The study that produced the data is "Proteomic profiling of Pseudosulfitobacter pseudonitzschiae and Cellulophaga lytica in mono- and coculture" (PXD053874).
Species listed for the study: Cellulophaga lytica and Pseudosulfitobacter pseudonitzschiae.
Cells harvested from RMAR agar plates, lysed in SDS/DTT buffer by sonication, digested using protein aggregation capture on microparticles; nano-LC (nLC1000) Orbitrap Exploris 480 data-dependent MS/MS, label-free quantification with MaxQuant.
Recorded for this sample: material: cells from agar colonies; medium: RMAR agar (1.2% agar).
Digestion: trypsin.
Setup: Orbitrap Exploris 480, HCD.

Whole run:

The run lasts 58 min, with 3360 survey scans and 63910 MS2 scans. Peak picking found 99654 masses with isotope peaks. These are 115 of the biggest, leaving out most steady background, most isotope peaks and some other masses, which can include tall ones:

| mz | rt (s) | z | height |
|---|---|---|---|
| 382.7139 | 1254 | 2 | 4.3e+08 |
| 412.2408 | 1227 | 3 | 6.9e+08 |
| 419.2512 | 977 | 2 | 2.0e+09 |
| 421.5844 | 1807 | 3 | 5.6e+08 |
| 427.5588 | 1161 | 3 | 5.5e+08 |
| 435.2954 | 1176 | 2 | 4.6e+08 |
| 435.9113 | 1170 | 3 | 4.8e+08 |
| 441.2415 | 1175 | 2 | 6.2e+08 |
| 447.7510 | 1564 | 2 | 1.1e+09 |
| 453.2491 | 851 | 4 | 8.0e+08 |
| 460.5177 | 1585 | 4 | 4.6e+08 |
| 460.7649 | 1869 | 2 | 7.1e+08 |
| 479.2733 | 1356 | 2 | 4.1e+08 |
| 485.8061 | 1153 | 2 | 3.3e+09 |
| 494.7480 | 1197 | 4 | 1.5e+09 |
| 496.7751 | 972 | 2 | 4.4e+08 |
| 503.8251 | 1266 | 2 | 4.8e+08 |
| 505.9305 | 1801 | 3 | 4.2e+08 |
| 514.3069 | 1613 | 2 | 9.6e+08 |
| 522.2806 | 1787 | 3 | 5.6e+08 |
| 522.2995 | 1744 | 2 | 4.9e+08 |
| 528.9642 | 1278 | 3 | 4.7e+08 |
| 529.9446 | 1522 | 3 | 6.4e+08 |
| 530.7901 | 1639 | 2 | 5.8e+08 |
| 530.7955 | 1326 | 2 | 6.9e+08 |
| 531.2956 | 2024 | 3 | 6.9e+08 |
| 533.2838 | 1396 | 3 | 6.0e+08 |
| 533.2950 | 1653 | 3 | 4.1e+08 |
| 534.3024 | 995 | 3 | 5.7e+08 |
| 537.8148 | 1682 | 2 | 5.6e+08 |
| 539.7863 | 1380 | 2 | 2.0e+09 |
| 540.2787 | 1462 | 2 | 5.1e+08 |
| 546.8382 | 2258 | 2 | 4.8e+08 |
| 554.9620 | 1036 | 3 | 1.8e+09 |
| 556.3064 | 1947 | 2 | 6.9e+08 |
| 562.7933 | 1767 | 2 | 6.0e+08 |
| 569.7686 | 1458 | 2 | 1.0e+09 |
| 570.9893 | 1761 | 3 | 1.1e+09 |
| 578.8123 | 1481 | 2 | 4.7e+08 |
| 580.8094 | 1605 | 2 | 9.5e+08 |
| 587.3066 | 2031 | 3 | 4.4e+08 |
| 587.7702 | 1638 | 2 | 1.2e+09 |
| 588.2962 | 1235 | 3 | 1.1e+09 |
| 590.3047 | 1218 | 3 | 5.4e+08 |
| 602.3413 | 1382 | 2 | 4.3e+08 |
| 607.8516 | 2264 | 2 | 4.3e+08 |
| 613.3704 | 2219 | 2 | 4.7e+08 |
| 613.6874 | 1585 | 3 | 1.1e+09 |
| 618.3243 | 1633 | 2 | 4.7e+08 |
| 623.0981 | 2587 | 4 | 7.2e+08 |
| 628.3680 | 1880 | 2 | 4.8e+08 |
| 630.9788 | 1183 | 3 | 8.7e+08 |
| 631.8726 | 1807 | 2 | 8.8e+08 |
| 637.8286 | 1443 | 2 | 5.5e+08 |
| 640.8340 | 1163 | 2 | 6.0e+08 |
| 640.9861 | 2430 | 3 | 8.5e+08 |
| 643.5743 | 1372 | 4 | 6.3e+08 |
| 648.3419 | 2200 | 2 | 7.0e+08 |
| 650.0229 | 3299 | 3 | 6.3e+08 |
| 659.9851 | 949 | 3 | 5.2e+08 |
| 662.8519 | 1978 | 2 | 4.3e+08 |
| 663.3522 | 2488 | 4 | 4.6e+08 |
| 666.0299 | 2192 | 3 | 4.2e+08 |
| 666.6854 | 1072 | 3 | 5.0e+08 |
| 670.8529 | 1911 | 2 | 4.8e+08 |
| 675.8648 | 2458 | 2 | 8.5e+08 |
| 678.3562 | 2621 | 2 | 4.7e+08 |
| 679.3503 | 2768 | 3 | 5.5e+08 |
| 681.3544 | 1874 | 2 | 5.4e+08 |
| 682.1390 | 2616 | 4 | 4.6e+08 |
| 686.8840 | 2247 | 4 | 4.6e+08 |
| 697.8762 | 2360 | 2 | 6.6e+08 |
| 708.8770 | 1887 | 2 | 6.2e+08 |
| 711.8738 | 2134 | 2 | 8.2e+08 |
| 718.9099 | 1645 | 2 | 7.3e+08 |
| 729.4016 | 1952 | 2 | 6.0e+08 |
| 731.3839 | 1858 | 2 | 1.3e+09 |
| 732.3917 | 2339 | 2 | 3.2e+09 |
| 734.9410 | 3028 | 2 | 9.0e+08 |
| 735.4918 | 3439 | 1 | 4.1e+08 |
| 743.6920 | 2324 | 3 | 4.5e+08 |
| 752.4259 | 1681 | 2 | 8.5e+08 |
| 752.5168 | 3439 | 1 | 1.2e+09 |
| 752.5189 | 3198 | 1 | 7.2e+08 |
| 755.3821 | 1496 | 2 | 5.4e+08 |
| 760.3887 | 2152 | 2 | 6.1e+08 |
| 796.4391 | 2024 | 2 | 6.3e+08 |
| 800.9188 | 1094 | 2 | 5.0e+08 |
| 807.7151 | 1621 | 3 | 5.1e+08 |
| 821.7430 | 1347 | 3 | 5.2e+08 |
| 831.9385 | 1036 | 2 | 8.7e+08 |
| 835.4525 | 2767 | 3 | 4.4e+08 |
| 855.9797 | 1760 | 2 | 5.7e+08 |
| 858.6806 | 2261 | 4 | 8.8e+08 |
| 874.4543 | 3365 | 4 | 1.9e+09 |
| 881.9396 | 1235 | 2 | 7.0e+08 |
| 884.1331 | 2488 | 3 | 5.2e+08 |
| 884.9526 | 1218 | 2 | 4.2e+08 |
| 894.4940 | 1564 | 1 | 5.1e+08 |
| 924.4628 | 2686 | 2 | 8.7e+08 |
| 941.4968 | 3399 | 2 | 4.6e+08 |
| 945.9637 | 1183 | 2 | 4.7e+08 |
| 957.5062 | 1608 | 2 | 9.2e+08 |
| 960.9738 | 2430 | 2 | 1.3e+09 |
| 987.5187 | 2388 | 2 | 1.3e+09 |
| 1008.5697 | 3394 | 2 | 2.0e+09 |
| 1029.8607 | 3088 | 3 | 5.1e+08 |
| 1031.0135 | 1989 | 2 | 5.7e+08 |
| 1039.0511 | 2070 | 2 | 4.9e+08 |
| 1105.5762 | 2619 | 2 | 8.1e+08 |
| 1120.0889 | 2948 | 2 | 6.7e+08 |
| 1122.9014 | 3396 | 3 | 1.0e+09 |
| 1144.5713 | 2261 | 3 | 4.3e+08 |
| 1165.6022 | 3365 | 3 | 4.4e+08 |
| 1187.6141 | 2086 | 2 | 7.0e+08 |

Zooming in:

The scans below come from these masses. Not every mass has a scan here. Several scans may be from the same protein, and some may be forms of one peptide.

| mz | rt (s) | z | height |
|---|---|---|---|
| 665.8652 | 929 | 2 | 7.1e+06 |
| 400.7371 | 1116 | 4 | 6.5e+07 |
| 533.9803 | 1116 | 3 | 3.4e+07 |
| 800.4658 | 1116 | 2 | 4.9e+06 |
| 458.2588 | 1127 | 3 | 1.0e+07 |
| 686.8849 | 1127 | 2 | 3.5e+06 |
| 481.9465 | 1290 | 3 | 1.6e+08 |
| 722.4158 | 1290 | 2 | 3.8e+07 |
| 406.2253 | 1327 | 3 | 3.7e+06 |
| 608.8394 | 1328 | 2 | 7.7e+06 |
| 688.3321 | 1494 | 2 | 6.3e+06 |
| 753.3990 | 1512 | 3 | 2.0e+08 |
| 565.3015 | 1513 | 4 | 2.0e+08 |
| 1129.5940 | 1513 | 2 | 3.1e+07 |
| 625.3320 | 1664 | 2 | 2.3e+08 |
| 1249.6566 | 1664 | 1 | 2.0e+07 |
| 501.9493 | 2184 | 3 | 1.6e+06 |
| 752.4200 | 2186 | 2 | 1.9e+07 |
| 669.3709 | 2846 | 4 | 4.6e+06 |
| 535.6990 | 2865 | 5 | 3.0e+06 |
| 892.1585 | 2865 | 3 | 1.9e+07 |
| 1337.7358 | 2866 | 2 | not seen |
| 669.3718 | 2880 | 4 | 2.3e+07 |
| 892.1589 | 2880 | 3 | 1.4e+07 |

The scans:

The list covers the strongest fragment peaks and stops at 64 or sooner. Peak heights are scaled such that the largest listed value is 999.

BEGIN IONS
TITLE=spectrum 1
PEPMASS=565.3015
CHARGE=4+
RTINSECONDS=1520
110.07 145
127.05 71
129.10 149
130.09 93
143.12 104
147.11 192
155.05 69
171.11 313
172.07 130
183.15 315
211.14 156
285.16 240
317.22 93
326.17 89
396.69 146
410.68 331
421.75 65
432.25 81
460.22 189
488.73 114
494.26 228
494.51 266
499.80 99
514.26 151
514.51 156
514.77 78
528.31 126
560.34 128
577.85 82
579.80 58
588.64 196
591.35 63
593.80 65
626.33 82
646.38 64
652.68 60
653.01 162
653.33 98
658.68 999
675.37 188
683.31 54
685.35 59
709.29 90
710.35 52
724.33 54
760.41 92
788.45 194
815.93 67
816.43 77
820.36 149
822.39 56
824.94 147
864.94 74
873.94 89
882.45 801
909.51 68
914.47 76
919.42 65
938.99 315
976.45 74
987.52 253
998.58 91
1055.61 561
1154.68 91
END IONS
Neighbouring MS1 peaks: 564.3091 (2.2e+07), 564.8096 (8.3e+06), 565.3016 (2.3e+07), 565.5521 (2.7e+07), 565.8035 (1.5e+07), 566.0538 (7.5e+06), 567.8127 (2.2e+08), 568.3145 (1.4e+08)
Best candidate: IGNPLDENNHVGPIIDKDAVK (0.99)
Protein: aldehyde dehydrogenase (NAD(+)) (Celly_1128, F0RFK8)
Marked peaks: immonium H 110.07; y1-H2O+ 129.10; y1-NH3+ 130.09; a2+ 143.12; y1+ 147.11; b2+ 171.11; int(GN) 172.07; int(PL-CO) 183.15; int(PL) 211.14; b3+ 285.16; y3+ 317.22; int(PLD) 326.17; y4+ 432.25; y18++++ 494.26; y18++++ 13C 494.51; y9++ 499.80; y10++ 528.31; y5+ 560.34; y11++ 577.85; y16+++ 588.64; y17+++ 626.33; y18+++ 658.68; y6+ 675.37; y14++ 760.41; y7+ 788.45; y15-H2O++ 815.93; y15-NH3++ 816.43; y15++ 824.94; y16-NH3++ 873.94; y16++ 882.45; y17++ 938.99; y18++ 987.52; y9+ 998.58; y10+ 1055.61; y11+ 1154.68

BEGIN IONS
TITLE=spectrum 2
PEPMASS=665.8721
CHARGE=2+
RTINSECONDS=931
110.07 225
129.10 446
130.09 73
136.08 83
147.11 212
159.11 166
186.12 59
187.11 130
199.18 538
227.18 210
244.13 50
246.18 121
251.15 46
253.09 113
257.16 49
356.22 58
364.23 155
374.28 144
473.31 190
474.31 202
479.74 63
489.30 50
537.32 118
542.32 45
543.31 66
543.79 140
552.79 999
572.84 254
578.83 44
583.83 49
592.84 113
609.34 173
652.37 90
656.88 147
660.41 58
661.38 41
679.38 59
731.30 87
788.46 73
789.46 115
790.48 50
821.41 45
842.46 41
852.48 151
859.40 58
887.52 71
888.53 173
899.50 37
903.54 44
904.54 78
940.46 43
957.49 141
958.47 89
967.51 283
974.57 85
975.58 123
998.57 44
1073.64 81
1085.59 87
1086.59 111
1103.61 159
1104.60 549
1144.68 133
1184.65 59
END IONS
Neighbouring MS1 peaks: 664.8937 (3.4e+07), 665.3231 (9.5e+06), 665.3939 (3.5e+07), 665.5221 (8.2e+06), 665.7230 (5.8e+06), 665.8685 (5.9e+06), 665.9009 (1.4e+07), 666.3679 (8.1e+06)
Best candidate: IIHDSIYDKVK (0.99)
Protein: aldehyde dehydrogenase (NAD(+)) (Celly_1128, F0RFK8)
Marked peaks: immonium H 110.07; y1-H2O+ 129.10; y1-NH3+ 130.09; immonium Y 136.08; y1+ 147.11; a2+ 199.18; b2+ 227.18; int(DK) 244.13; y2+ 246.18; int(IH) 251.15; int(HD) 253.09; b3+ 364.23; y3+ 374.28; y4+ 489.30; y9-H2O++ 543.79; y9++ 552.79; y10++ 609.34; y5+ 652.37; b6-H2O+ 661.38; b6+ 679.38; y7+ 852.48; y8+ 967.51; b10+ 1184.65

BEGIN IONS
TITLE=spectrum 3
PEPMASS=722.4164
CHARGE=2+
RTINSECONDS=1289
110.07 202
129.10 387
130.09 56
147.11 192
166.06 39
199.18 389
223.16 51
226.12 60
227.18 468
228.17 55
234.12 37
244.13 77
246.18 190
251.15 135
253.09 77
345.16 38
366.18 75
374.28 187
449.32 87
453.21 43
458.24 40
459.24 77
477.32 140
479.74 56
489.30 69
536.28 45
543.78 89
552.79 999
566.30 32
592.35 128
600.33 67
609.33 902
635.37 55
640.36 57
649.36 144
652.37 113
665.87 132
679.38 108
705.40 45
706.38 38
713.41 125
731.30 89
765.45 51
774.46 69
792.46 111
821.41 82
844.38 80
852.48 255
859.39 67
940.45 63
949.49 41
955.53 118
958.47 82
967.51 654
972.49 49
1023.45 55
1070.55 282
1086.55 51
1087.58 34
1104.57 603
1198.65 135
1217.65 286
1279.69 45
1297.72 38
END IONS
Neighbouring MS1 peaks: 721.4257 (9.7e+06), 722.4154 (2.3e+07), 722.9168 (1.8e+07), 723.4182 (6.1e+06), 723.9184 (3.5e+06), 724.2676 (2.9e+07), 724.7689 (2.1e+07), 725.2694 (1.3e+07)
Compared with scan 2, the neutral mass is about 113.09 Da heavier. The peaks in common include scan 2's y2+, y3+, y4+, y5+, y7+, y8+, y9++ and y10++. Shifted by that mass: scan 2's b3+ to 477.32 (b4+ here), b6+ to 792.46 (b7+ here), b10+ to 1297.72 (b11+ here).
Best candidate: LIIHDSIYDKVK (0.99)
Protein: aldehyde dehydrogenase (NAD(+)) (Celly_1128, F0RFK8)
Marked peaks: immonium H 110.07; y1-H2O+ 129.10; y1-NH3+ 130.09; y1+ 147.11; a2+ 199.18; int(IH-CO) 223.16; b2+ 227.18; y2-H2O+ 228.17; int(DK) 244.13; y2+ 246.18; int(IH) 251.15; int(HD) 253.09; int(IHD) 366.18; y3+ 374.28; a4+ 449.32; int(IHDS) 453.21; b4+ 477.32; y4+ 489.30; y9-H2O++ 543.78; y9++ 552.79; b5+ 592.35; y10-H2O++ 600.33; y10++ 609.33; b11-H2O++ 640.36; b11++ 649.36; y5+ 652.37; y11++ 665.87; b6+ 679.38; prec-H2O++ 713.41; y6+ 765.45; b7-H2O+ 774.46; b7+ 792.46; y7+ 852.48; b8+ 955.53; y8+ 967.51; b9+ 1070.55; y9-H2O+ 1086.55; y9+ 1104.57; b10+ 1198.65; y10+ 1217.65; b11+ 1297.72

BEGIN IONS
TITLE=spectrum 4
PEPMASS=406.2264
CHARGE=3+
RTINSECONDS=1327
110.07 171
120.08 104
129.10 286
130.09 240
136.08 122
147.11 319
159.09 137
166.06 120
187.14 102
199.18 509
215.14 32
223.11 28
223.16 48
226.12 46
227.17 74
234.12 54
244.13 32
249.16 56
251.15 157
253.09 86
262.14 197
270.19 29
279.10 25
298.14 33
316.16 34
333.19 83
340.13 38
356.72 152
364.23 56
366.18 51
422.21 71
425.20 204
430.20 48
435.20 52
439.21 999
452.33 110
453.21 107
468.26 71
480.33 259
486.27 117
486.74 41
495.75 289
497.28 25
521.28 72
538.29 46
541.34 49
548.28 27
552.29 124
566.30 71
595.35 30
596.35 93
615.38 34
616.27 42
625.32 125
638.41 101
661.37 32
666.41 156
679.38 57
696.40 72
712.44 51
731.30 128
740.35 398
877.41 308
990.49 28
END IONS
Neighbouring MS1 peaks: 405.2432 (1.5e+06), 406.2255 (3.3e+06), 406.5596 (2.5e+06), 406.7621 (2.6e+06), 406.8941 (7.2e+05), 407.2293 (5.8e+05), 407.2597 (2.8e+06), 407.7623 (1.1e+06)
Against scan 3, this peptide measures about 227.16 Da lighter. Recurring here: scan 3's b2+, b6+ and y1+. Shifted by that mass: that scan's y4+ to 262.14 (y2+ here), y5+ to 425.20 (y3+ here), y6+ to 538.29 (y4+ here), y7+ to 625.32 (y5+ here), y8+ to 740.35 (y6+ here).
Best candidate: LIIHDSIYDK (0.99)
Protein: aldehyde dehydrogenase (NAD(+)) (Celly_1128, F0RFK8)
Marked peaks: immonium H 110.07; y1-H2O+ 129.10; y1-NH3+ 130.09; immonium Y 136.08; y1+ 147.11; a2+ 199.18; int(IH-CO) 223.16; b2+ 227.17; y2-H2O+ 244.13; int(IH) 251.15; int(HD) 253.09; y2+ 262.14; int(YD) 279.10; int(HDS) 340.13; int(IIH) 364.23; int(IHD) 366.18; y3+ 425.20; y7-H2O++ 430.20; y7++ 439.21; int(IHDS) 453.21; y8-H2O++ 486.74; y8++ 495.75; y4+ 538.29; y9++ 552.29; y5+ 625.32; b6-H2O+ 661.37; b6+ 679.38; y6+ 740.35; y7+ 877.41; y8+ 990.49

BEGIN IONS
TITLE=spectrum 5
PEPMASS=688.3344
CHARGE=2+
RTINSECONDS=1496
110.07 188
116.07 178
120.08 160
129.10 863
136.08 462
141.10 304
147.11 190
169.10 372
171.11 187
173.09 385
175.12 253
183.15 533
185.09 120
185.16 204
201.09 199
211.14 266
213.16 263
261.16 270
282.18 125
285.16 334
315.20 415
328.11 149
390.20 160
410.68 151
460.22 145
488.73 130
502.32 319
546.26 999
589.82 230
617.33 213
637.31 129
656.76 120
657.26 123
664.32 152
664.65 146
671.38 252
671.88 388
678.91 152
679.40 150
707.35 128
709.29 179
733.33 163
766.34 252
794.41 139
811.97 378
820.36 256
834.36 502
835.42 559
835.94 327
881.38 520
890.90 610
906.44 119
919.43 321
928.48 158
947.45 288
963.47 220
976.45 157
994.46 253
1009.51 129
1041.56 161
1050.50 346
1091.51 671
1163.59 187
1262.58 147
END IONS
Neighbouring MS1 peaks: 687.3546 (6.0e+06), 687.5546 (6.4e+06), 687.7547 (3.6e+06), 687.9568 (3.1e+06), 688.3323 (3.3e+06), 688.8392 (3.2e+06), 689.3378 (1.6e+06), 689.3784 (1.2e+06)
Against scan 1, the neutral mass is about 882.52 Da lighter. Shared peaks include scan 1's b2+ and b3+. Moved by the same mass, divided by the ion's charge: scan 1's y10+ to 173.09 (y2+ here), y18++ to 546.26 (y10++ here).
Best candidate: IGNPLDENNHVGP (0.99)
Protein: aldehyde dehydrogenase (NAD(+)) (Celly_1128, F0RFK8)
Marked peaks: immonium H 110.07; y1+ 116.07; b2+ 171.11; y2+ 173.09; b3+ 285.16; y9-H2O++ 488.73; y10++ 546.26; y6+ 637.31; y8+ 881.38; y9-H2O+ 976.45; y9+ 994.46; y10+ 1091.51; y12+ 1262.58

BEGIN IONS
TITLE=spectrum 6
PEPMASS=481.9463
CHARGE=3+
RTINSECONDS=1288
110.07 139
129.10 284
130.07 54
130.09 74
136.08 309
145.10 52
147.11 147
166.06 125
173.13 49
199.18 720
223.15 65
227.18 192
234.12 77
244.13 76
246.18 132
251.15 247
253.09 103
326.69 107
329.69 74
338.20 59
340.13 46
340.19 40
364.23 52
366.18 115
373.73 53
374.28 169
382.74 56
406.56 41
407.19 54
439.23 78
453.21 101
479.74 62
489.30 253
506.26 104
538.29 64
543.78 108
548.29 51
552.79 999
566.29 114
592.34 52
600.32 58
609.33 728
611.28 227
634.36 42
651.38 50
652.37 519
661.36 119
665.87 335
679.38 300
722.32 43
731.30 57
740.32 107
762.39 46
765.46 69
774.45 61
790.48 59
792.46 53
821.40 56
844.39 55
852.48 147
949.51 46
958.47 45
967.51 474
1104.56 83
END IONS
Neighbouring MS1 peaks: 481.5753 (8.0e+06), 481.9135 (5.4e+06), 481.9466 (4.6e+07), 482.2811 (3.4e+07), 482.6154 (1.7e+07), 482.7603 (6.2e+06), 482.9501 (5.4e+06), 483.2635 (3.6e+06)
The same neutral mass as scan 3, in a different charge state and at about the same time. Shared peaks include scan 3's y5+, y6+, y7+, y8+, y9+, y9++, y10++ and y11++.
Best candidate: LIIHDSIYDKVK (0.99)
Protein: aldehyde dehydrogenase (NAD(+)) (Celly_1128, F0RFK8)
Marked peaks: immonium H 110.07; y1-H2O+ 129.10; y1-NH3+ 130.09; immonium Y 136.08; y1+ 147.11; a2+ 199.18; int(IH-CO) 223.15; b2+ 227.18; int(DK) 244.13; y2+ 246.18; int(IH) 251.15; int(HD) 253.09; y5++ 326.69; int(HDS) 340.13; b6++ 340.19; int(IIH) 364.23; int(IHD) 366.18; y3+ 374.28; y10+++ 406.56; int(YDK) 407.19; int(IHDS) 453.21; y4+ 489.30; int(YDKV) 506.26; y9-H2O++ 543.78; y9++ 552.79; b5+ 592.34; y10-H2O++ 600.32; y10++ 609.33; y5-H2O+ 634.36; a6+ 651.38; y5+ 652.37; b6-H2O+ 661.36; y11++ 665.87; b6+ 679.38; y6+ 765.46; b7-H2O+ 774.45; b7+ 792.46; y7+ 852.48; y8-H2O+ 949.51; y8+ 967.51; y9+ 1104.56

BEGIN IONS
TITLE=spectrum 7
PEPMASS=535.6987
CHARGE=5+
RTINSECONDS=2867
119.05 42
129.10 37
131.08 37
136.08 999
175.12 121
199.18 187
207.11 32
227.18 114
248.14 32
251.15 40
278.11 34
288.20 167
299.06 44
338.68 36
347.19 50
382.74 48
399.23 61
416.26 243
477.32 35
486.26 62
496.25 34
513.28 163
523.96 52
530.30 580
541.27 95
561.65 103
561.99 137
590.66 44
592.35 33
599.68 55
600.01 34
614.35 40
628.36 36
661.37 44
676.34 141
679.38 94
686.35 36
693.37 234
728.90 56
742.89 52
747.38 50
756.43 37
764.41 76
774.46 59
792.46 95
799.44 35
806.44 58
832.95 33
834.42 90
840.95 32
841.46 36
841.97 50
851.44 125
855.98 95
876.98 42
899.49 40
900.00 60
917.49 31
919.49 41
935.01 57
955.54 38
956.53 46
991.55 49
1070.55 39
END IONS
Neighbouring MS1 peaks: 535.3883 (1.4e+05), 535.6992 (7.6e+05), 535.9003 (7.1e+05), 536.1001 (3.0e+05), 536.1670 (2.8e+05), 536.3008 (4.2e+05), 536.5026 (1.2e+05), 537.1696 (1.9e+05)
Relative to scan 3, this peptide measures about 1230.64 Da heavier. The peaks in common include scan 3's b2+, b4+, b5+, b6+, b7+ and b9+.
Best candidate: LIIHDSIYDKVKDAVISAYNQLR (0.99)
Protein: aldehyde dehydrogenase (NAD(+)) (Celly_1128, F0RFK8)
Marked peaks: immonium Y 136.08; y1+ 175.12; a2+ 199.18; b2+ 227.18; int(IH) 251.15; int(YN) 278.11; y2+ 288.20; y5-NH3++ 338.68; y5++ 347.19; y3-NH3+ 399.23; y3+ 416.26; b4+ 477.32; y4-NH3+ 513.28; y4+ 530.30; b5+ 592.35; b18+++ 661.37; y5-NH3+ 676.34; b6+ 679.38; y5+ 693.37; y6-NH3+ 747.38; y6+ 764.41; b7-H2O+ 774.46; b7+ 792.46; b14++ 806.44; y7-NH3+ 834.42; y7+ 851.44; b15++ 855.98; b18++ 991.55; b9+ 1070.55

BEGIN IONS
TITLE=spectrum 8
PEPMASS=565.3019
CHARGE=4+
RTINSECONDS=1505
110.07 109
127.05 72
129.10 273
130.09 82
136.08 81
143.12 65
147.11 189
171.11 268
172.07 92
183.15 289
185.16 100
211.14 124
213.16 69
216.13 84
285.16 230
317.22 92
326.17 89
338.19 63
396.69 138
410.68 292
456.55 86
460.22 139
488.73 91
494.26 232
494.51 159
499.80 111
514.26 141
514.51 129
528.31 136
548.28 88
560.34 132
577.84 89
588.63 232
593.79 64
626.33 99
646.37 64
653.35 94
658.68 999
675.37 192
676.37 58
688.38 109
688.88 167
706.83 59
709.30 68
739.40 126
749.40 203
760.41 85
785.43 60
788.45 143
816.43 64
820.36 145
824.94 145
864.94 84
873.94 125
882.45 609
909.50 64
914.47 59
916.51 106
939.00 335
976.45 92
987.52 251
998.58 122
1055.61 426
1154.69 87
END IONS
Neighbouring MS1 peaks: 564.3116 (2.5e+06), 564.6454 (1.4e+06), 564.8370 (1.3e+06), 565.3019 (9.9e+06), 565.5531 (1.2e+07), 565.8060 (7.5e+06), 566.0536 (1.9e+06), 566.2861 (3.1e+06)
The same precursor as scan 1 and at about the same time. Shared peaks include that scan's y15++, y16++, y16+++, y17++, y17+++, y18++, y18+++ and y18++++.
Best candidate: IGNPLDENNHVGPIIDKDAVK (0.99)
Protein: aldehyde dehydrogenase (NAD(+)) (Celly_1128, F0RFK8)
Marked peaks: immonium H 110.07; y1-H2O+ 129.10; y1-NH3+ 130.09; a2+ 143.12; y1+ 147.11; b2+ 171.11; int(GN) 172.07; int(PL-CO) 183.15; int(PL) 211.14; b3+ 285.16; y3+ 317.22; int(PLD) 326.17; y6++ 338.19; y18++++ 494.26; y18++++ 13C 494.51; y9++ 499.80; y10++ 528.31; y5+ 560.34; y11++ 577.84; y16+++ 588.63; y17+++ 626.33; y12++ 646.37; y18+++ 658.68; y6+ 675.37; y14++ 760.41; y7+ 788.45; y15-NH3++ 816.43; y15++ 824.94; y16-NH3++ 873.94; y16++ 882.45; y17++ 939.00; y18++ 987.52; y9+ 998.58; y10+ 1055.61; y11+ 1154.69

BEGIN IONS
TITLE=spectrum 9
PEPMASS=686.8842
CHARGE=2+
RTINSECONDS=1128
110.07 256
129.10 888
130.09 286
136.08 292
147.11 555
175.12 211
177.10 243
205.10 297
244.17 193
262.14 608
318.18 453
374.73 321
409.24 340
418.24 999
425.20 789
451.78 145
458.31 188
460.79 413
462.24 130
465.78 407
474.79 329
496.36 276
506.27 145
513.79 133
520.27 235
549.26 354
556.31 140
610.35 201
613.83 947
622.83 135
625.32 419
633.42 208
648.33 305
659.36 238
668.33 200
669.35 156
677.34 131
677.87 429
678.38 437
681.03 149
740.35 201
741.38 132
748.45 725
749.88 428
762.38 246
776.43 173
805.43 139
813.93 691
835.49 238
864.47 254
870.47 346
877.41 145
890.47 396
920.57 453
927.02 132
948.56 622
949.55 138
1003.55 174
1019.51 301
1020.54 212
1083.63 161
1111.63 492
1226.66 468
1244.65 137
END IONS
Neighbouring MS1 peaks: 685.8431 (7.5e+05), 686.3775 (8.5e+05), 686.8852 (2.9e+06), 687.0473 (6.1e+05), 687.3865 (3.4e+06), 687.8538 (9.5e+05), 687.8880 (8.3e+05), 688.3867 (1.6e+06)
Compared with scan 4, this peptide measures about 156.10 Da heavier. Recurring here: that scan's y1+, y2+, y3+, y5+, y6+ and y7+. Shifted by that mass: that scan's b6+ to 835.49 (b7+ here).
Best candidate: RLIIHDSIYDK (0.99)
Protein: aldehyde dehydrogenase (NAD(+)) (Celly_1128, F0RFK8)
Marked peaks: immonium H 110.07; y1-H2O+ 129.10; y1-NH3+ 130.09; immonium Y 136.08; y1+ 147.11; y2+ 262.14; b6++ 374.73; b7-H2O++ 409.24; b7++ 418.24; y3+ 425.20; b8-H2O++ 465.78; b8++ 474.79; b4+ 496.36; b9++ 556.31; b10++ 613.83; y5+ 625.32; b5+ 633.42; prec-H2O++ 677.87; prec-NH3++ 678.38; y6+ 740.35; b6+ 748.45; b7+ 835.49; y7+ 877.41; a8+ 920.57; b8+ 948.56; a9+ 1083.63; b9+ 1111.63; b10+ 1226.66

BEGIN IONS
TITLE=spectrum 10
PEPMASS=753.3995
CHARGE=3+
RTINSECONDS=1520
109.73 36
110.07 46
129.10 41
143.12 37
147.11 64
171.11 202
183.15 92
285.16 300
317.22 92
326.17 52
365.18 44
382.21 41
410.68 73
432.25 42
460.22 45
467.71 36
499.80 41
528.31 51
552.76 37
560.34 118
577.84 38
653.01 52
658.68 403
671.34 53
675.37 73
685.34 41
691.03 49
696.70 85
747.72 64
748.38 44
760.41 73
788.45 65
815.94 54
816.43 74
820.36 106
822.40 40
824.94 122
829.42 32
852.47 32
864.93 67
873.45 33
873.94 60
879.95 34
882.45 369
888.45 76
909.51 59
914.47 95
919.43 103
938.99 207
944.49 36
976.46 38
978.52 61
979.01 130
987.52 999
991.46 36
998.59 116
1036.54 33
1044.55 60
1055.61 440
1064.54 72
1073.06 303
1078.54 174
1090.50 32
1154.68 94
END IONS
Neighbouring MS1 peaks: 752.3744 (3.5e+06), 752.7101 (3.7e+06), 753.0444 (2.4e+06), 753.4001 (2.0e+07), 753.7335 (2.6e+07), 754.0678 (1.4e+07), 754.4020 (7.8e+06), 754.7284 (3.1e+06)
Same neutral mass as scan 1, in a different charge state and at about the same time. The peaks in common include scan 1's y11+, y11++, y14++, y15++, y16++, y17++, y18++ and y18+++.
Best candidate: IGNPLDENNHVGPIIDKDAVK (0.99)
Protein: aldehyde dehydrogenase (NAD(+)) (Celly_1128, F0RFK8)
Marked peaks: immonium H 110.07; y1-H2O+ 129.10; a2+ 143.12; y1+ 147.11; b2+ 171.11; b3+ 285.16; y3+ 317.22; int(PLD) 326.17; b4-NH3+ 365.18; b4+ 382.21; y4+ 432.25; y9++ 499.80; y10++ 528.31; b10++ 552.76; y5+ 560.34; y11++ 577.84; y18+++ 658.68; y6+ 675.37; y19+++ 696.70; prec-NH3+++ 747.72; y14++ 760.41; y7+ 788.45; y15-H2O++ 815.94; y15-NH3++ 816.43; y15++ 824.94; y16-H2O++ 873.45; y16-NH3++ 873.94; y16++ 882.45; y17++ 938.99; y18-H2O++ 978.52; y18-NH3++ 979.01; y18++ 987.52; y9+ 998.59; y19++ 1044.55; y10+ 1055.61; y20-NH3++ 1064.54; y20++ 1073.06; y11+ 1154.68

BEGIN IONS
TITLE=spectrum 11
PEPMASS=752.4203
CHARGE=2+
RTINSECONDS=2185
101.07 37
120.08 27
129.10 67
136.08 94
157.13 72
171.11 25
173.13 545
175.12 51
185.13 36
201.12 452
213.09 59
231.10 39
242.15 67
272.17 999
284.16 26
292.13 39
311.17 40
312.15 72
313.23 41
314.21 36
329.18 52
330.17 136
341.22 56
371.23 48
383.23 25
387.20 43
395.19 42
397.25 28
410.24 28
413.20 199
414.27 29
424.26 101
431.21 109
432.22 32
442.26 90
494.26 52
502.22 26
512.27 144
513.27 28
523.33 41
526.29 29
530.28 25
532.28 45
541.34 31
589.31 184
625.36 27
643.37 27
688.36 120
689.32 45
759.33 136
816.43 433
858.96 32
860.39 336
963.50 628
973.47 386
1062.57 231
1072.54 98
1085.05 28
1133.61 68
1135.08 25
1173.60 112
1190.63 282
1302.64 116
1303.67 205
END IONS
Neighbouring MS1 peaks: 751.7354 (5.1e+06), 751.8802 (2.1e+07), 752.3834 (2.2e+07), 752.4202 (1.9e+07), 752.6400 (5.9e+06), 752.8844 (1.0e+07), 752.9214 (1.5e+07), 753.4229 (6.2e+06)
Best candidate: TVIGAVFGAVGTAGQR (0.99)
Protein: aldehyde dehydrogenase (NAD(+)) (Celly_1128, F0RFK8)
Marked peaks: immonium Q 101.07; immonium F 120.08; int(IG) 171.11; a2+ 173.13; y1+ 175.12; b2+ 201.12; int(IGA) 242.15; b3+ 314.21; int(AVGT) 329.18; int(VIGA) 341.22; b4+ 371.23; a5+ 414.27; b5-H2O+ 424.26; b5+ 442.26; b6-H2O+ 523.33; y5+ 532.28; b6+ 541.34; y6+ 589.31; y9+ 816.43; y10+ 963.50; y11+ 1062.57; y12+ 1133.61; y13-NH3+ 1173.60; y13+ 1190.63

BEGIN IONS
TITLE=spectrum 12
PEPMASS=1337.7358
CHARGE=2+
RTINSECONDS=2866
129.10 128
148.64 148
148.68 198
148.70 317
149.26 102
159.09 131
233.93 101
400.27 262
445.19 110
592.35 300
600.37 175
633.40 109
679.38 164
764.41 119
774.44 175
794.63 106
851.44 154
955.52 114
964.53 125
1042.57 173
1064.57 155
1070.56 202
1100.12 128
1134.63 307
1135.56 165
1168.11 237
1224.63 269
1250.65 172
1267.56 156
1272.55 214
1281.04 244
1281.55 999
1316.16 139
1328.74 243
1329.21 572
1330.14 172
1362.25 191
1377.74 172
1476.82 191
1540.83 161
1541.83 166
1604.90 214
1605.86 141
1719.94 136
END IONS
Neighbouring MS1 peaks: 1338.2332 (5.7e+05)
Same neutral mass as scan 7, in a different charge state and at about the same time. The peaks in common include scan 7's b5+, b6+, b9+, y6+ and y7+.
Best candidate: LIIHDSIYDKVKDAVISAYNQLR (0.99)
Protein: aldehyde dehydrogenase (NAD(+)) (Celly_1128, F0RFK8)
Marked peaks: b5+ 592.35; b6+ 679.38; y6+ 764.41; b7-H2O+ 774.44; y7+ 851.44; b8+ 955.52; y8+ 964.53; b19-NH3++ 1064.57; b9+ 1070.56; y10+ 1134.63; y20++ 1168.11; y21++ 1224.63; b22++ 1250.65; prec-H2O++ 1328.74; prec-NH3++ 1329.21; y12+ 1377.74; y13+ 1476.82; b13+ 1540.83; b13+ 13C 1541.83; y14+ 1604.90; y15+ 1719.94

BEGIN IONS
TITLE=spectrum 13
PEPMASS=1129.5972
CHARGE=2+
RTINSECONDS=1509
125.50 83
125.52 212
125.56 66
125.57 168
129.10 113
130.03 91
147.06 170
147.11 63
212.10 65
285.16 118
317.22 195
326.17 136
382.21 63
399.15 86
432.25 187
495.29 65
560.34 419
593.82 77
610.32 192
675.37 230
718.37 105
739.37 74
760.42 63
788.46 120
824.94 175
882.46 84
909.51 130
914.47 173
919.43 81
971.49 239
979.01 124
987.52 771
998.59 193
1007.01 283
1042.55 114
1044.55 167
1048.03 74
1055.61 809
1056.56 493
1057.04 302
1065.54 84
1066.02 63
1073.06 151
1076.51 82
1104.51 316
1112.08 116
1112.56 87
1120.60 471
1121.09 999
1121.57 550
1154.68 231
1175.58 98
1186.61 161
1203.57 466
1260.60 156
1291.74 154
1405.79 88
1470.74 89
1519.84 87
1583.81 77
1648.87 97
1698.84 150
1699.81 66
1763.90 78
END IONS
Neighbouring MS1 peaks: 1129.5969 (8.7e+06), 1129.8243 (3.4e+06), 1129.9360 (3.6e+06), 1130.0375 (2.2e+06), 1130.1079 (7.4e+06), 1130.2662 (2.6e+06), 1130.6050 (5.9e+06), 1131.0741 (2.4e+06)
Same neutral mass as scan 8, in a different charge state and at about the same time. The peaks in common include that scan's y7+, y9+, y10+, y11+, y14++, y15++, y16++ and y18++.
Best candidate: IGNPLDENNHVGPIIDKDAVK (0.99)
Protein: aldehyde dehydrogenase (NAD(+)) (Celly_1128, F0RFK8)
Marked peaks: y1-H2O+ 129.10; y1+ 147.11; int(NP) 212.10; b3+ 285.16; y3+ 317.22; int(PLD) 326.17; b4+ 382.21; y4+ 432.25; b5+ 495.29; y5+ 560.34; b6+ 610.32; y6+ 675.37; b7+ 739.37; y14++ 760.42; y7+ 788.46; y15++ 824.94; y16++ 882.46; b18++ 971.49; y18-NH3++ 979.01; y18++ 987.52; y9+ 998.59; b19++ 1007.01; y19++ 1044.55; b20-NH3++ 1048.03; y10+ 1055.61; b20++ 1056.56; y20++ 1073.06; a10+ 1076.51; b10+ 1104.51; prec-H2O++ 1120.60; prec-NH3++ 1121.09; y11+ 1154.68; a11+ 1175.58; b11+ 1203.57; b12+ 1260.60; y12+ 1291.74; y13+ 1405.79; b14+ 1470.74; y14+ 1519.84; b15+ 1583.81; y15+ 1648.87; b16+ 1698.84; y16+ 1763.90

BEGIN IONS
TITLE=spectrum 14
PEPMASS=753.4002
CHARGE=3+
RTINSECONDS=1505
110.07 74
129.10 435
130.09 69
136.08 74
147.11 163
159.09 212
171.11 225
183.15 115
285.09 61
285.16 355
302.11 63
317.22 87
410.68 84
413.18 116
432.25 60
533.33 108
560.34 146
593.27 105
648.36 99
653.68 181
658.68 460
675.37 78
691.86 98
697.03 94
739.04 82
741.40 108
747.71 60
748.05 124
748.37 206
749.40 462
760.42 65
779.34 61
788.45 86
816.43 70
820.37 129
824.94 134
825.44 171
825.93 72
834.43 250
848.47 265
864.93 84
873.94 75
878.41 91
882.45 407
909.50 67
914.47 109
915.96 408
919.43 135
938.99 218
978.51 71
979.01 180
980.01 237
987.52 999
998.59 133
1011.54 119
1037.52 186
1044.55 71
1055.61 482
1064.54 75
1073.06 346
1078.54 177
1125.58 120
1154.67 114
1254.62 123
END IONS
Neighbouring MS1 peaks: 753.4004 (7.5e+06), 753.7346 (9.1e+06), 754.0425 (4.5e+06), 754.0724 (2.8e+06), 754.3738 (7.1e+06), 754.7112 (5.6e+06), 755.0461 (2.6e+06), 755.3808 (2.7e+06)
The same neutral mass as scan 8, at another charge and at about the same time. Recurring here: scan 8's y10+, y11+, y14++, y15++, y16++, y17++, y18++ and y18+++.
Best candidate: IGNPLDENNHVGPIIDKDAVK (0.99)
Protein: aldehyde dehydrogenase (NAD(+)) (Celly_1128, F0RFK8)
Marked peaks: immonium H 110.07; y1-H2O+ 129.10; y1-NH3+ 130.09; y1+ 147.11; b2+ 171.11; b3+ 285.16; y3+ 317.22; y4+ 432.25; y5+ 560.34; y18+++ 658.68; y6+ 675.37; y14++ 760.42; y7+ 788.45; y15-NH3++ 816.43; y15++ 824.94; y15++ 13C 825.44; y16-NH3++ 873.94; y16++ 882.45; y17++ 938.99; y18-H2O++ 978.51; y18-NH3++ 979.01; y18++ 987.52; y9+ 998.59; y19++ 1044.55; y10+ 1055.61; y20-NH3++ 1064.54; y20++ 1073.06; y11+ 1154.67

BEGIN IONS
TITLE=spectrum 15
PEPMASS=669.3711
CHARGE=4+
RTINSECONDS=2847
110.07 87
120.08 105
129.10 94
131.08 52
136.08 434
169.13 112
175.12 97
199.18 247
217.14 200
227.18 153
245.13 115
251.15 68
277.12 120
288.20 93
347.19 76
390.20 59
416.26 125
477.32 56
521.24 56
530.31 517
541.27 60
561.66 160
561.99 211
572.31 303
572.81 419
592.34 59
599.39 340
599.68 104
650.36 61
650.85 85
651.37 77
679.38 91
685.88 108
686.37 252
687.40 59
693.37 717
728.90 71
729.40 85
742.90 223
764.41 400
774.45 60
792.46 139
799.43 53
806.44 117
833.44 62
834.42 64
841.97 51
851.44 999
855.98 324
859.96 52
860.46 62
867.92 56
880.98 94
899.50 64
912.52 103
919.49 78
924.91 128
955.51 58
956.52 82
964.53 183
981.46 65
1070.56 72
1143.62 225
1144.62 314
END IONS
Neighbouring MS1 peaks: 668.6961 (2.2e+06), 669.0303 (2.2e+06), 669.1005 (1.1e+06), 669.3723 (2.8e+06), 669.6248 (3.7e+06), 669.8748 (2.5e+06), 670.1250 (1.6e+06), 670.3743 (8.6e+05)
The same neutral mass as scan 12, at another charge and at about the same time. Recurring here: scan 12's b5+, b6+, b9+, y6+, y7+ and y8+.
Best candidate: LIIHDSIYDKVKDAVISAYNQLR (0.99)
Protein: aldehyde dehydrogenase (NAD(+)) (Celly_1128, F0RFK8)
Marked peaks: immonium H 110.07; immonium Y 136.08; y1+ 175.12; a2+ 199.18; b2+ 227.18; int(IH) 251.15; y2+ 288.20; y5++ 347.19; y3+ 416.26; b4+ 477.32; y4+ 530.31; b5+ 592.34; b6+ 679.38; y5+ 693.37; y6+ 764.41; b7-H2O+ 774.45; b7+ 792.46; b14++ 806.44; y7+ 851.44; b15++ 855.98; y15++ 860.46; b16++ 912.52; y8+ 964.53; b9+ 1070.56

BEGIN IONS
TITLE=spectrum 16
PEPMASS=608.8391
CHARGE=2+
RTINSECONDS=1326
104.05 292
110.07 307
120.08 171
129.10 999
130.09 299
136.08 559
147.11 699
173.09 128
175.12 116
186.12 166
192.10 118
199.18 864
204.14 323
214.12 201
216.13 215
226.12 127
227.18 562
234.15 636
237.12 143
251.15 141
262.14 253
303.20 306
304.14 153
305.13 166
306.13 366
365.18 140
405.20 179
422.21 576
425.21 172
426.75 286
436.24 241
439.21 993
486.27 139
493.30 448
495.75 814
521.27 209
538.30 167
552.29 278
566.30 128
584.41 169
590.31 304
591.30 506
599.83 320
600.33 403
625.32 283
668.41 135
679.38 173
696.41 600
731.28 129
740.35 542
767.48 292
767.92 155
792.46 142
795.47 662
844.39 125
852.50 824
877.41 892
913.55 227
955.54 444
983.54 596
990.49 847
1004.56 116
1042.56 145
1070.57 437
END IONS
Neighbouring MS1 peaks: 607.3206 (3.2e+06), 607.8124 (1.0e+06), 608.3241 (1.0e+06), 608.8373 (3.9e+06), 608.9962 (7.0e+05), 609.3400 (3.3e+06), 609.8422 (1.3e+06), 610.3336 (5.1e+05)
Same neutral mass as scan 4, in a different charge state and at about the same time. Shared peaks include that scan's y3+, y5+, y6+, y7+, y7++, y8+, y8++ and y9++.
Best candidate: LIIHDSIYDK (0.90)
Protein: aldehyde dehydrogenase (NAD(+)) (Celly_1128, F0RFK8)
Marked peaks: immonium H 110.07; y1-H2O+ 129.10; y1-NH3+ 130.09; immonium Y 136.08; y1+ 147.11; a2+ 199.18; b2+ 227.18; int(IH) 251.15; y2+ 262.14; y3+ 425.21; y7++ 439.21; y8++ 495.75; y9++ 552.29; prec-H2O++ 599.83; y5+ 625.32; b6+ 679.38; y6+ 740.35; b7+ 792.46; y7+ 877.41; y8+ 990.49; a9+ 1042.56; b9+ 1070.57

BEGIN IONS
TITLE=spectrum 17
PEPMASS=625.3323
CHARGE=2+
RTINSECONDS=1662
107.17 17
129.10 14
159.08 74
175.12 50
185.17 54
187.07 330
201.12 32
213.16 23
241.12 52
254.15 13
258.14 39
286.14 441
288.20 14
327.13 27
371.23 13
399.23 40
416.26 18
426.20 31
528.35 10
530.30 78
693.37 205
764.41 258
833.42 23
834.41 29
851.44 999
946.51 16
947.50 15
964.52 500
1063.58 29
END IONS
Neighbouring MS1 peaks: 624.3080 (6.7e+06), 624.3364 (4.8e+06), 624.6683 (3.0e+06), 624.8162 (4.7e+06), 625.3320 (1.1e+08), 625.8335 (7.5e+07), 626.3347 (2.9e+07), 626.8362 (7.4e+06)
Relative to scan 15, this peptide measures about 1424.81 Da lighter. Recurring here: scan 15's y1+, y2+, y3+, y4+, y5+, y6+, y7+ and y8+.
Best candidate: DAVISAYNQLR (0.99)
Protein: aldehyde dehydrogenase (NAD(+)) (Celly_1128, F0RFK8)
Marked peaks: a2+ 159.08; y1+ 175.12; int(VI-CO) 185.17; b2+ 187.07; int(IS) 201.12; int(VI) 213.16; a3+ 258.14; b3+ 286.14; y2+ 288.20; a4+ 371.23; b4+ 399.23; y3+ 416.26; y4+ 530.30; y5+ 693.37; y6+ 764.41; y7-H2O+ 833.42; y7+ 851.44; y8-H2O+ 946.51; y8-NH3+ 947.50; y8+ 964.52; y9+ 1063.58

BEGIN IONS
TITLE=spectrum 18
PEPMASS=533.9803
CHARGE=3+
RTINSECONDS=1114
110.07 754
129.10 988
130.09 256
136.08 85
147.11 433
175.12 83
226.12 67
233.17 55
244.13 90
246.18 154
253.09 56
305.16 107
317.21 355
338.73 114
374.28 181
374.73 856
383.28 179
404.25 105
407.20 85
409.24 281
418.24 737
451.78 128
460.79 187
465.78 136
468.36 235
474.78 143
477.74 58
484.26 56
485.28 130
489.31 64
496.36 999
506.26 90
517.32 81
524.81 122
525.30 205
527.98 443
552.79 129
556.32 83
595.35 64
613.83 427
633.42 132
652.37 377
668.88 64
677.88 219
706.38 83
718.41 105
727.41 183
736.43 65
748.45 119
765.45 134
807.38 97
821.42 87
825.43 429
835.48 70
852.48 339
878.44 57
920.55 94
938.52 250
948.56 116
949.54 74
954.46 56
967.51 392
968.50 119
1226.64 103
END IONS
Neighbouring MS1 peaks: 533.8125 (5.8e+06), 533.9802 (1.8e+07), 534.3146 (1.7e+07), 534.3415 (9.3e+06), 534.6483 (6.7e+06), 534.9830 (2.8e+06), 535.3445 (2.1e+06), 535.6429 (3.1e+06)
Relative to scan 3, this peptide measures about 156.10 Da heavier. The peaks in common include that scan's y2+, y3+, y4+, y5+, y6+, y7+, y8+ and y9++. Shifted by that mass: scan 3's b2+ to 383.28 (b3+ here), b4+ to 633.42 (b5+ here), b5+ to 748.45 (b6+ here), b6+ to 835.48 (b7+ here), b7+ to 948.56 (b8+ here).
Best candidate: RLIIHDSIYDKVK (0.99)
Protein: aldehyde dehydrogenase (NAD(+)) (Celly_1128, F0RFK8)
Marked peaks: immonium H 110.07; y1-H2O+ 129.10; y1-NH3+ 130.09; immonium Y 136.08; y1+ 147.11; int(DK) 244.13; y2+ 246.18; int(HD) 253.09; b5++ 317.21; y3+ 374.28; b6++ 374.73; b3+ 383.28; b7-H2O++ 409.24; b7++ 418.24; b8-H2O++ 465.78; a4+ 468.36; b8++ 474.78; y8++ 484.26; y4+ 489.31; b4+ 496.36; int(YDKV) 506.26; prec-H2O+++ 527.98; y9++ 552.79; b9++ 556.32; b10++ 613.83; b5+ 633.42; y5+ 652.37; b11++ 677.88; b12-H2O++ 718.41; b12++ 727.41; b6+ 748.45; y6+ 765.45; b7+ 835.48; y7+ 852.48; b8+ 948.56; y8+ 967.51; b10+ 1226.64

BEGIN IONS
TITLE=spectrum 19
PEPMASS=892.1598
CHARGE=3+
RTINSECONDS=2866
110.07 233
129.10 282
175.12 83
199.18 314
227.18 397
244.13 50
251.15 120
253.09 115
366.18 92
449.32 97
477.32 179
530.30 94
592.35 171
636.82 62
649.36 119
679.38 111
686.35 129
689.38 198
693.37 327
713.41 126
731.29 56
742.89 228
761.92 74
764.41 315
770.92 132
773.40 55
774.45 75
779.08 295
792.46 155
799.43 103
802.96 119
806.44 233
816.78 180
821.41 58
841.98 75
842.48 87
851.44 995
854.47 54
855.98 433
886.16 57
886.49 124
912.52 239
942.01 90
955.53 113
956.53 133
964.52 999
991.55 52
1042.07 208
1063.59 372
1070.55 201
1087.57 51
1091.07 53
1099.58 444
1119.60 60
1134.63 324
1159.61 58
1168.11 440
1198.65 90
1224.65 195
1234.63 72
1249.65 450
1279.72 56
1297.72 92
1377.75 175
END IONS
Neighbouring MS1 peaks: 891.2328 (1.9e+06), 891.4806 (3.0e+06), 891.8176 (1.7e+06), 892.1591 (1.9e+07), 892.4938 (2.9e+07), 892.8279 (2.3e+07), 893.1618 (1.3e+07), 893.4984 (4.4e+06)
Same neutral mass as scan 7, in a different charge state and at about the same time. Recurring here: scan 7's b14++, b15++, b18++, y1+, y4+, y5+, y6+ and y7+.
Best candidate: LIIHDSIYDKVKDAVISAYNQLR (0.99)
Protein: aldehyde dehydrogenase (NAD(+)) (Celly_1128, F0RFK8)
Marked peaks: immonium H 110.07; y1+ 175.12; a2+ 199.18; b2+ 227.18; int(DK) 244.13; int(IH) 251.15; int(HD) 253.09; int(IHD) 366.18; a4+ 449.32; b4+ 477.32; y4+ 530.30; b5+ 592.35; b11++ 649.36; b6+ 679.38; y12++ 689.38; y5+ 693.37; b12++ 713.41; b13-H2O++ 761.92; y6+ 764.41; b13++ 770.92; b7-H2O+ 774.45; y20+++ 779.08; b7+ 792.46; y14++ 802.96; b14++ 806.44; y7+ 851.44; b15++ 855.98; prec-H2O+++ 886.16; prec-NH3+++ 886.49; b16++ 912.52; y16++ 942.01; b8+ 955.53; b8+ 13C 956.53; y8+ 964.52; b18++ 991.55; y18++ 1042.07; y9+ 1063.59; b9+ 1070.55; y19-NH3++ 1091.07; y19++ 1099.58; y10+ 1134.63; y20++ 1168.11; b10+ 1198.65; y21++ 1224.65; y11+ 1249.65; b11-H2O+ 1279.72; b11+ 1297.72; y12+ 1377.75

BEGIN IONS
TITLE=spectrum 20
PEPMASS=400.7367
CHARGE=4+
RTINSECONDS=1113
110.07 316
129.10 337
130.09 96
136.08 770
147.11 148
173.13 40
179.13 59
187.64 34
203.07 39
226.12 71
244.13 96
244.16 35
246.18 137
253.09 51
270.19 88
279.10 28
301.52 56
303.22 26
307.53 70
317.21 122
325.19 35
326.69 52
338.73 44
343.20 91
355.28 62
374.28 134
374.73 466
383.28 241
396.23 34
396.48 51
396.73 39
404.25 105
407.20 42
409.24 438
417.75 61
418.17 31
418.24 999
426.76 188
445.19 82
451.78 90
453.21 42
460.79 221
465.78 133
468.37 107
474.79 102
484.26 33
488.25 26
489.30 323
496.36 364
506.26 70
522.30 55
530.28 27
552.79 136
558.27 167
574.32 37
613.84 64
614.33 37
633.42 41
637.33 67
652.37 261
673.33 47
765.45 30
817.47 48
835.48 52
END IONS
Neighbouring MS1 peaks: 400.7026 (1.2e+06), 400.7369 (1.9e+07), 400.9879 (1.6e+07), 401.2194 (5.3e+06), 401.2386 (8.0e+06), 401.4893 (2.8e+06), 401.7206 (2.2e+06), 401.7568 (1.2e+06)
Same neutral mass as scan 18, in a different charge state and at about the same time. Recurring here: that scan's y1+, y2+, y3+, y4+, y5+, y6+, y8++ and y9++.
Best candidate: RLIIHDSIYDKVK (0.99)
Protein: aldehyde dehydrogenase (NAD(+)) (Celly_1128, F0RFK8)
Marked peaks: immonium H 110.07; y1-H2O+ 129.10; y1-NH3+ 130.09; immonium Y 136.08; y1+ 147.11; y3-NH3++ 179.13; y3++ 187.64; int(DS) 203.07; int(DK) 244.13; y2+ 246.18; int(HD) 253.09; b2+ 270.19; int(YD) 279.10; b5++ 317.21; y5++ 326.69; int(DKV) 343.20; a3+ 355.28; y3+ 374.28; b6++ 374.73; b3+ 383.28; prec-H2O++++ 396.23; prec-NH3++++ 396.48; prec-NH3++++ 13C 396.73; int(YDK) 407.20; b7-H2O++ 409.24; b7++ 418.24; int(IHDS) 453.21; b8-H2O++ 465.78; a4+ 468.37; b8++ 474.79; y8++ 484.26; y4+ 489.30; b4+ 496.36; int(YDKV) 506.26; y9++ 552.79; b10++ 613.84; b5+ 633.42; y5+ 652.37; y6+ 765.45; b7-H2O+ 817.47; b7+ 835.48

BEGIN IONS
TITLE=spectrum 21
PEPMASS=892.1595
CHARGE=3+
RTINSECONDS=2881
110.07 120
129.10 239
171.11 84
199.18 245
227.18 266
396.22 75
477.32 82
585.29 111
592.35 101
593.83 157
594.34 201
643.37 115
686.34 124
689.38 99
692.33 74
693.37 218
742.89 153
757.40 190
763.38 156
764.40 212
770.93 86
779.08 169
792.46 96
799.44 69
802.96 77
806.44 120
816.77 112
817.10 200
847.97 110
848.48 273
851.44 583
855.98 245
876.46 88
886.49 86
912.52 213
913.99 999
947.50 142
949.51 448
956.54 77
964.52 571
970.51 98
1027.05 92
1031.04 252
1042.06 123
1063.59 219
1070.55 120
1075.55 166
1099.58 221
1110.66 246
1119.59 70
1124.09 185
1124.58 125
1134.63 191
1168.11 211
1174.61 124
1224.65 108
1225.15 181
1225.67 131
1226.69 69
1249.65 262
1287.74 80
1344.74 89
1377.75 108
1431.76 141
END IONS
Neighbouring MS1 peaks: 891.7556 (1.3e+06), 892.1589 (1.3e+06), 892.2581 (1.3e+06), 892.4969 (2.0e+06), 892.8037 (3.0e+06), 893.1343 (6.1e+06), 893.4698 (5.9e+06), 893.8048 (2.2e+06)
The same neutral mass as scan 12, in a different charge state and at about the same time. Shared peaks include that scan's b9+, y6+, y7+, y8+, y10+, y12+, y20++ and y21++.
Best candidate: LIIHDSIYDKVKDAVISAYNQLR (0.99)
Protein: aldehyde dehydrogenase (NAD(+)) (Celly_1128, F0RFK8)
Marked peaks: immonium H 110.07; int(AV) 171.11; a2+ 199.18; b2+ 227.18; b4+ 477.32; y12++ 689.38; y5+ 693.37; y6+ 764.40; b13++ 770.93; y20+++ 779.08; b7+ 792.46; y14++ 802.96; b14++ 806.44; y21+++ 816.77; y21+++ 13C 817.10; y7+ 851.44; b15++ 855.98; b16++ 912.52; y8-NH3+ 947.50; y8+ 964.52; y18++ 1042.06; y9+ 1063.59; b9+ 1070.55; y19++ 1099.58; y10+ 1134.63; y20++ 1168.11; y21++ 1224.65; y21++ 13C 1225.15; y11+ 1249.65; y12+ 1377.75

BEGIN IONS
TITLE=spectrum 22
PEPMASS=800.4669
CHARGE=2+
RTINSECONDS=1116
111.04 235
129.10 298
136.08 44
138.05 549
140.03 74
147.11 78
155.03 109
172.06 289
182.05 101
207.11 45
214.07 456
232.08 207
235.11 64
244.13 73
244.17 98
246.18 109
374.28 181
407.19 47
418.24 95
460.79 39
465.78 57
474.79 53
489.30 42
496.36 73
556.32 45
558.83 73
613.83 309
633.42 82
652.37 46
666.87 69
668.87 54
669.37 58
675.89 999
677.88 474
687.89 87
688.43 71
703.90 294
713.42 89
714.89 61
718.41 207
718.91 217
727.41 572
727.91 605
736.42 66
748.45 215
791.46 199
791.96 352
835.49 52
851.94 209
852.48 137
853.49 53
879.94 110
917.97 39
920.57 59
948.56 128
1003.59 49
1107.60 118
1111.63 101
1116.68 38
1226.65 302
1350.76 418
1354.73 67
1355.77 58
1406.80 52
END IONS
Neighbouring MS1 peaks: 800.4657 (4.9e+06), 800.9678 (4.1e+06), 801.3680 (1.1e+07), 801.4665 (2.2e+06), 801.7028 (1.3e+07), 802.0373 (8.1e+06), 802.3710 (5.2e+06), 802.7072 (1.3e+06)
The same neutral mass as scan 18, at another charge and at about the same time. Recurring here: that scan's b11++, b12++, y1+, y2+, y3+, y4+, y5+ and y7+.
Best candidate: RLIIHDSIYDKVK (0.99)
Protein: aldehyde dehydrogenase (NAD(+)) (Celly_1128, F0RFK8)
Marked peaks: y1-H2O+ 129.10; immonium Y 136.08; y1+ 147.11; int(DK) 244.13; y2+ 246.18; y3+ 374.28; int(YDK) 407.19; b7++ 418.24; b8-H2O++ 465.78; b8++ 474.79; y4+ 489.30; b4+ 496.36; b9++ 556.32; b10++ 613.83; b5+ 633.42; y5+ 652.37; b11-H2O++ 668.87; b11-NH3++ 669.37; b11++ 677.88; y12-H2O++ 713.42; b12-H2O++ 718.41; b12-NH3++ 718.91; b12++ 727.41; b12++ 13C 727.91; b6+ 748.45; prec-H2O++ 791.46; prec-NH3++ 791.96; b7+ 835.49; y7+ 852.48; a8+ 920.57; b8+ 948.56; b9+ 1111.63; b10+ 1226.65

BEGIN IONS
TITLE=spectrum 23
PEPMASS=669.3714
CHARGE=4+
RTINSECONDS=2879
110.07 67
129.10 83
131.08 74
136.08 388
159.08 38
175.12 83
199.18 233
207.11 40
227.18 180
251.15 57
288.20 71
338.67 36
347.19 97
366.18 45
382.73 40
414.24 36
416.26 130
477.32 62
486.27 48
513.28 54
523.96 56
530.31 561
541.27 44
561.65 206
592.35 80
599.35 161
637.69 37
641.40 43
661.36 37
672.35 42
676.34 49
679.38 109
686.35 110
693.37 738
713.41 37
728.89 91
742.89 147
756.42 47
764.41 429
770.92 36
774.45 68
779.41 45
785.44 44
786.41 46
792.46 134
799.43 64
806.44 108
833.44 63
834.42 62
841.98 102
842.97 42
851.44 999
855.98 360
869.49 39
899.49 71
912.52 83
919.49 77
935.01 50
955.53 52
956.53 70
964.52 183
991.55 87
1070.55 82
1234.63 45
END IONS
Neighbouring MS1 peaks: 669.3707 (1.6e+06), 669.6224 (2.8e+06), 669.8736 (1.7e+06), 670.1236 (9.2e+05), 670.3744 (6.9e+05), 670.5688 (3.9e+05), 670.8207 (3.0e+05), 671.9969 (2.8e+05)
Same neutral mass as scan 21, at another charge and at about the same time. The peaks in common include scan 21's b13++, b14++, b15++, b16++, y5+, y6+, y7+ and y8+.
Best candidate: LIIHDSIYDKVKDAVISAYNQLR (0.99)
Protein: aldehyde dehydrogenase (NAD(+)) (Celly_1128, F0RFK8)
Marked peaks: immonium H 110.07; int(SA-CO) 131.08; immonium Y 136.08; int(SA) 159.08; y1+ 175.12; a2+ 199.18; b2+ 227.18; int(IH) 251.15; y2+ 288.20; y5-NH3++ 338.67; y5++ 347.19; int(IHD) 366.18; int(VKDA) 414.24; y3+ 416.26; b4+ 477.32; y4-NH3+ 513.28; y4+ 530.31; b5+ 592.35; b17+++ 637.69; y5-NH3+ 676.34; b6+ 679.38; y5+ 693.37; b12++ 713.41; y6+ 764.41; b13++ 770.92; b7-H2O+ 774.45; b7+ 792.46; b14++ 806.44; y7-NH3+ 834.42; y7+ 851.44; b15++ 855.98; b16++ 912.52; b8+ 955.53; y8+ 964.52; b18++ 991.55; b9+ 1070.55

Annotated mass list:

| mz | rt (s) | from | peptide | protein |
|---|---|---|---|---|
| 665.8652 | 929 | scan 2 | IIHDSIYDKVK | aldehyde dehydrogenase (NAD(+)) (F0RFK8) |
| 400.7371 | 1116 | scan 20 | RLIIHDSIYDKVK | aldehyde dehydrogenase (NAD(+)) (F0RFK8) |
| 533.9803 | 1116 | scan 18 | RLIIHDSIYDKVK | aldehyde dehydrogenase (NAD(+)) (F0RFK8) |
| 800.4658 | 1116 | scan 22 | RLIIHDSIYDKVK | aldehyde dehydrogenase (NAD(+)) (F0RFK8) |
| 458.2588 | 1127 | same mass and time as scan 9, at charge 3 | RLIIHDSIYDK | aldehyde dehydrogenase (NAD(+)) (F0RFK8) |
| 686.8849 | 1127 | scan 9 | RLIIHDSIYDK | aldehyde dehydrogenase (NAD(+)) (F0RFK8) |
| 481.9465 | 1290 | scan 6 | LIIHDSIYDKVK | aldehyde dehydrogenase (NAD(+)) (F0RFK8) |
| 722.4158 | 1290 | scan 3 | LIIHDSIYDKVK | aldehyde dehydrogenase (NAD(+)) (F0RFK8) |
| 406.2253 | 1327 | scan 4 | LIIHDSIYDK | aldehyde dehydrogenase (NAD(+)) (F0RFK8) |
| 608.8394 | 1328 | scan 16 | LIIHDSIYDK | aldehyde dehydrogenase (NAD(+)) (F0RFK8) |
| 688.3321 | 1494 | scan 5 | IGNPLDENNHVGP | aldehyde dehydrogenase (NAD(+)) (F0RFK8) |
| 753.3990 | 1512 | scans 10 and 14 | IGNPLDENNHVGPIIDKDAVK | aldehyde dehydrogenase (NAD(+)) (F0RFK8) |
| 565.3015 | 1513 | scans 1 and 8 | IGNPLDENNHVGPIIDKDAVK | aldehyde dehydrogenase (NAD(+)) (F0RFK8) |
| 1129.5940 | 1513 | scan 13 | IGNPLDENNHVGPIIDKDAVK | aldehyde dehydrogenase (NAD(+)) (F0RFK8) |
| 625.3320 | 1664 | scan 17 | DAVISAYNQLR | aldehyde dehydrogenase (NAD(+)) (F0RFK8) |
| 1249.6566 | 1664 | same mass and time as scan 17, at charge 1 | DAVISAYNQLR | aldehyde dehydrogenase (NAD(+)) (F0RFK8) |
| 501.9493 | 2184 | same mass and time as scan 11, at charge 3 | TVIGAVFGAVGTAGQR | aldehyde dehydrogenase (NAD(+)) (F0RFK8) |
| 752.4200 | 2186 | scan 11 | TVIGAVFGAVGTAGQR | aldehyde dehydrogenase (NAD(+)) (F0RFK8) |
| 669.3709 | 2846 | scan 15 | LIIHDSIYDKVKDAVISAYNQLR | aldehyde dehydrogenase (NAD(+)) (F0RFK8) |
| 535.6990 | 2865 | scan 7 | LIIHDSIYDKVKDAVISAYNQLR | aldehyde dehydrogenase (NAD(+)) (F0RFK8) |
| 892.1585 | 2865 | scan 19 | LIIHDSIYDKVKDAVISAYNQLR | aldehyde dehydrogenase (NAD(+)) (F0RFK8) |
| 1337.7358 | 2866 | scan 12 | LIIHDSIYDKVKDAVISAYNQLR | aldehyde dehydrogenase (NAD(+)) (F0RFK8) |
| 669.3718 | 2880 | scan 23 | LIIHDSIYDKVKDAVISAYNQLR | aldehyde dehydrogenase (NAD(+)) (F0RFK8) |
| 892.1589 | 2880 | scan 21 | LIIHDSIYDKVKDAVISAYNQLR | aldehyde dehydrogenase (NAD(+)) (F0RFK8) |

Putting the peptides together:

- Scans 1, 2, 3, 4, 5, 6, 7, 8, 9, 10, 11, 12, 13, 14, 15, 16, 17, 18, 19, 20, 21, 22 and 23: 10 peptides of aldehyde dehydrogenase (NAD(+)) (Celly_1128, F0RFK8). These scans cover residues 287-302 and 308-352 of its 517 residues.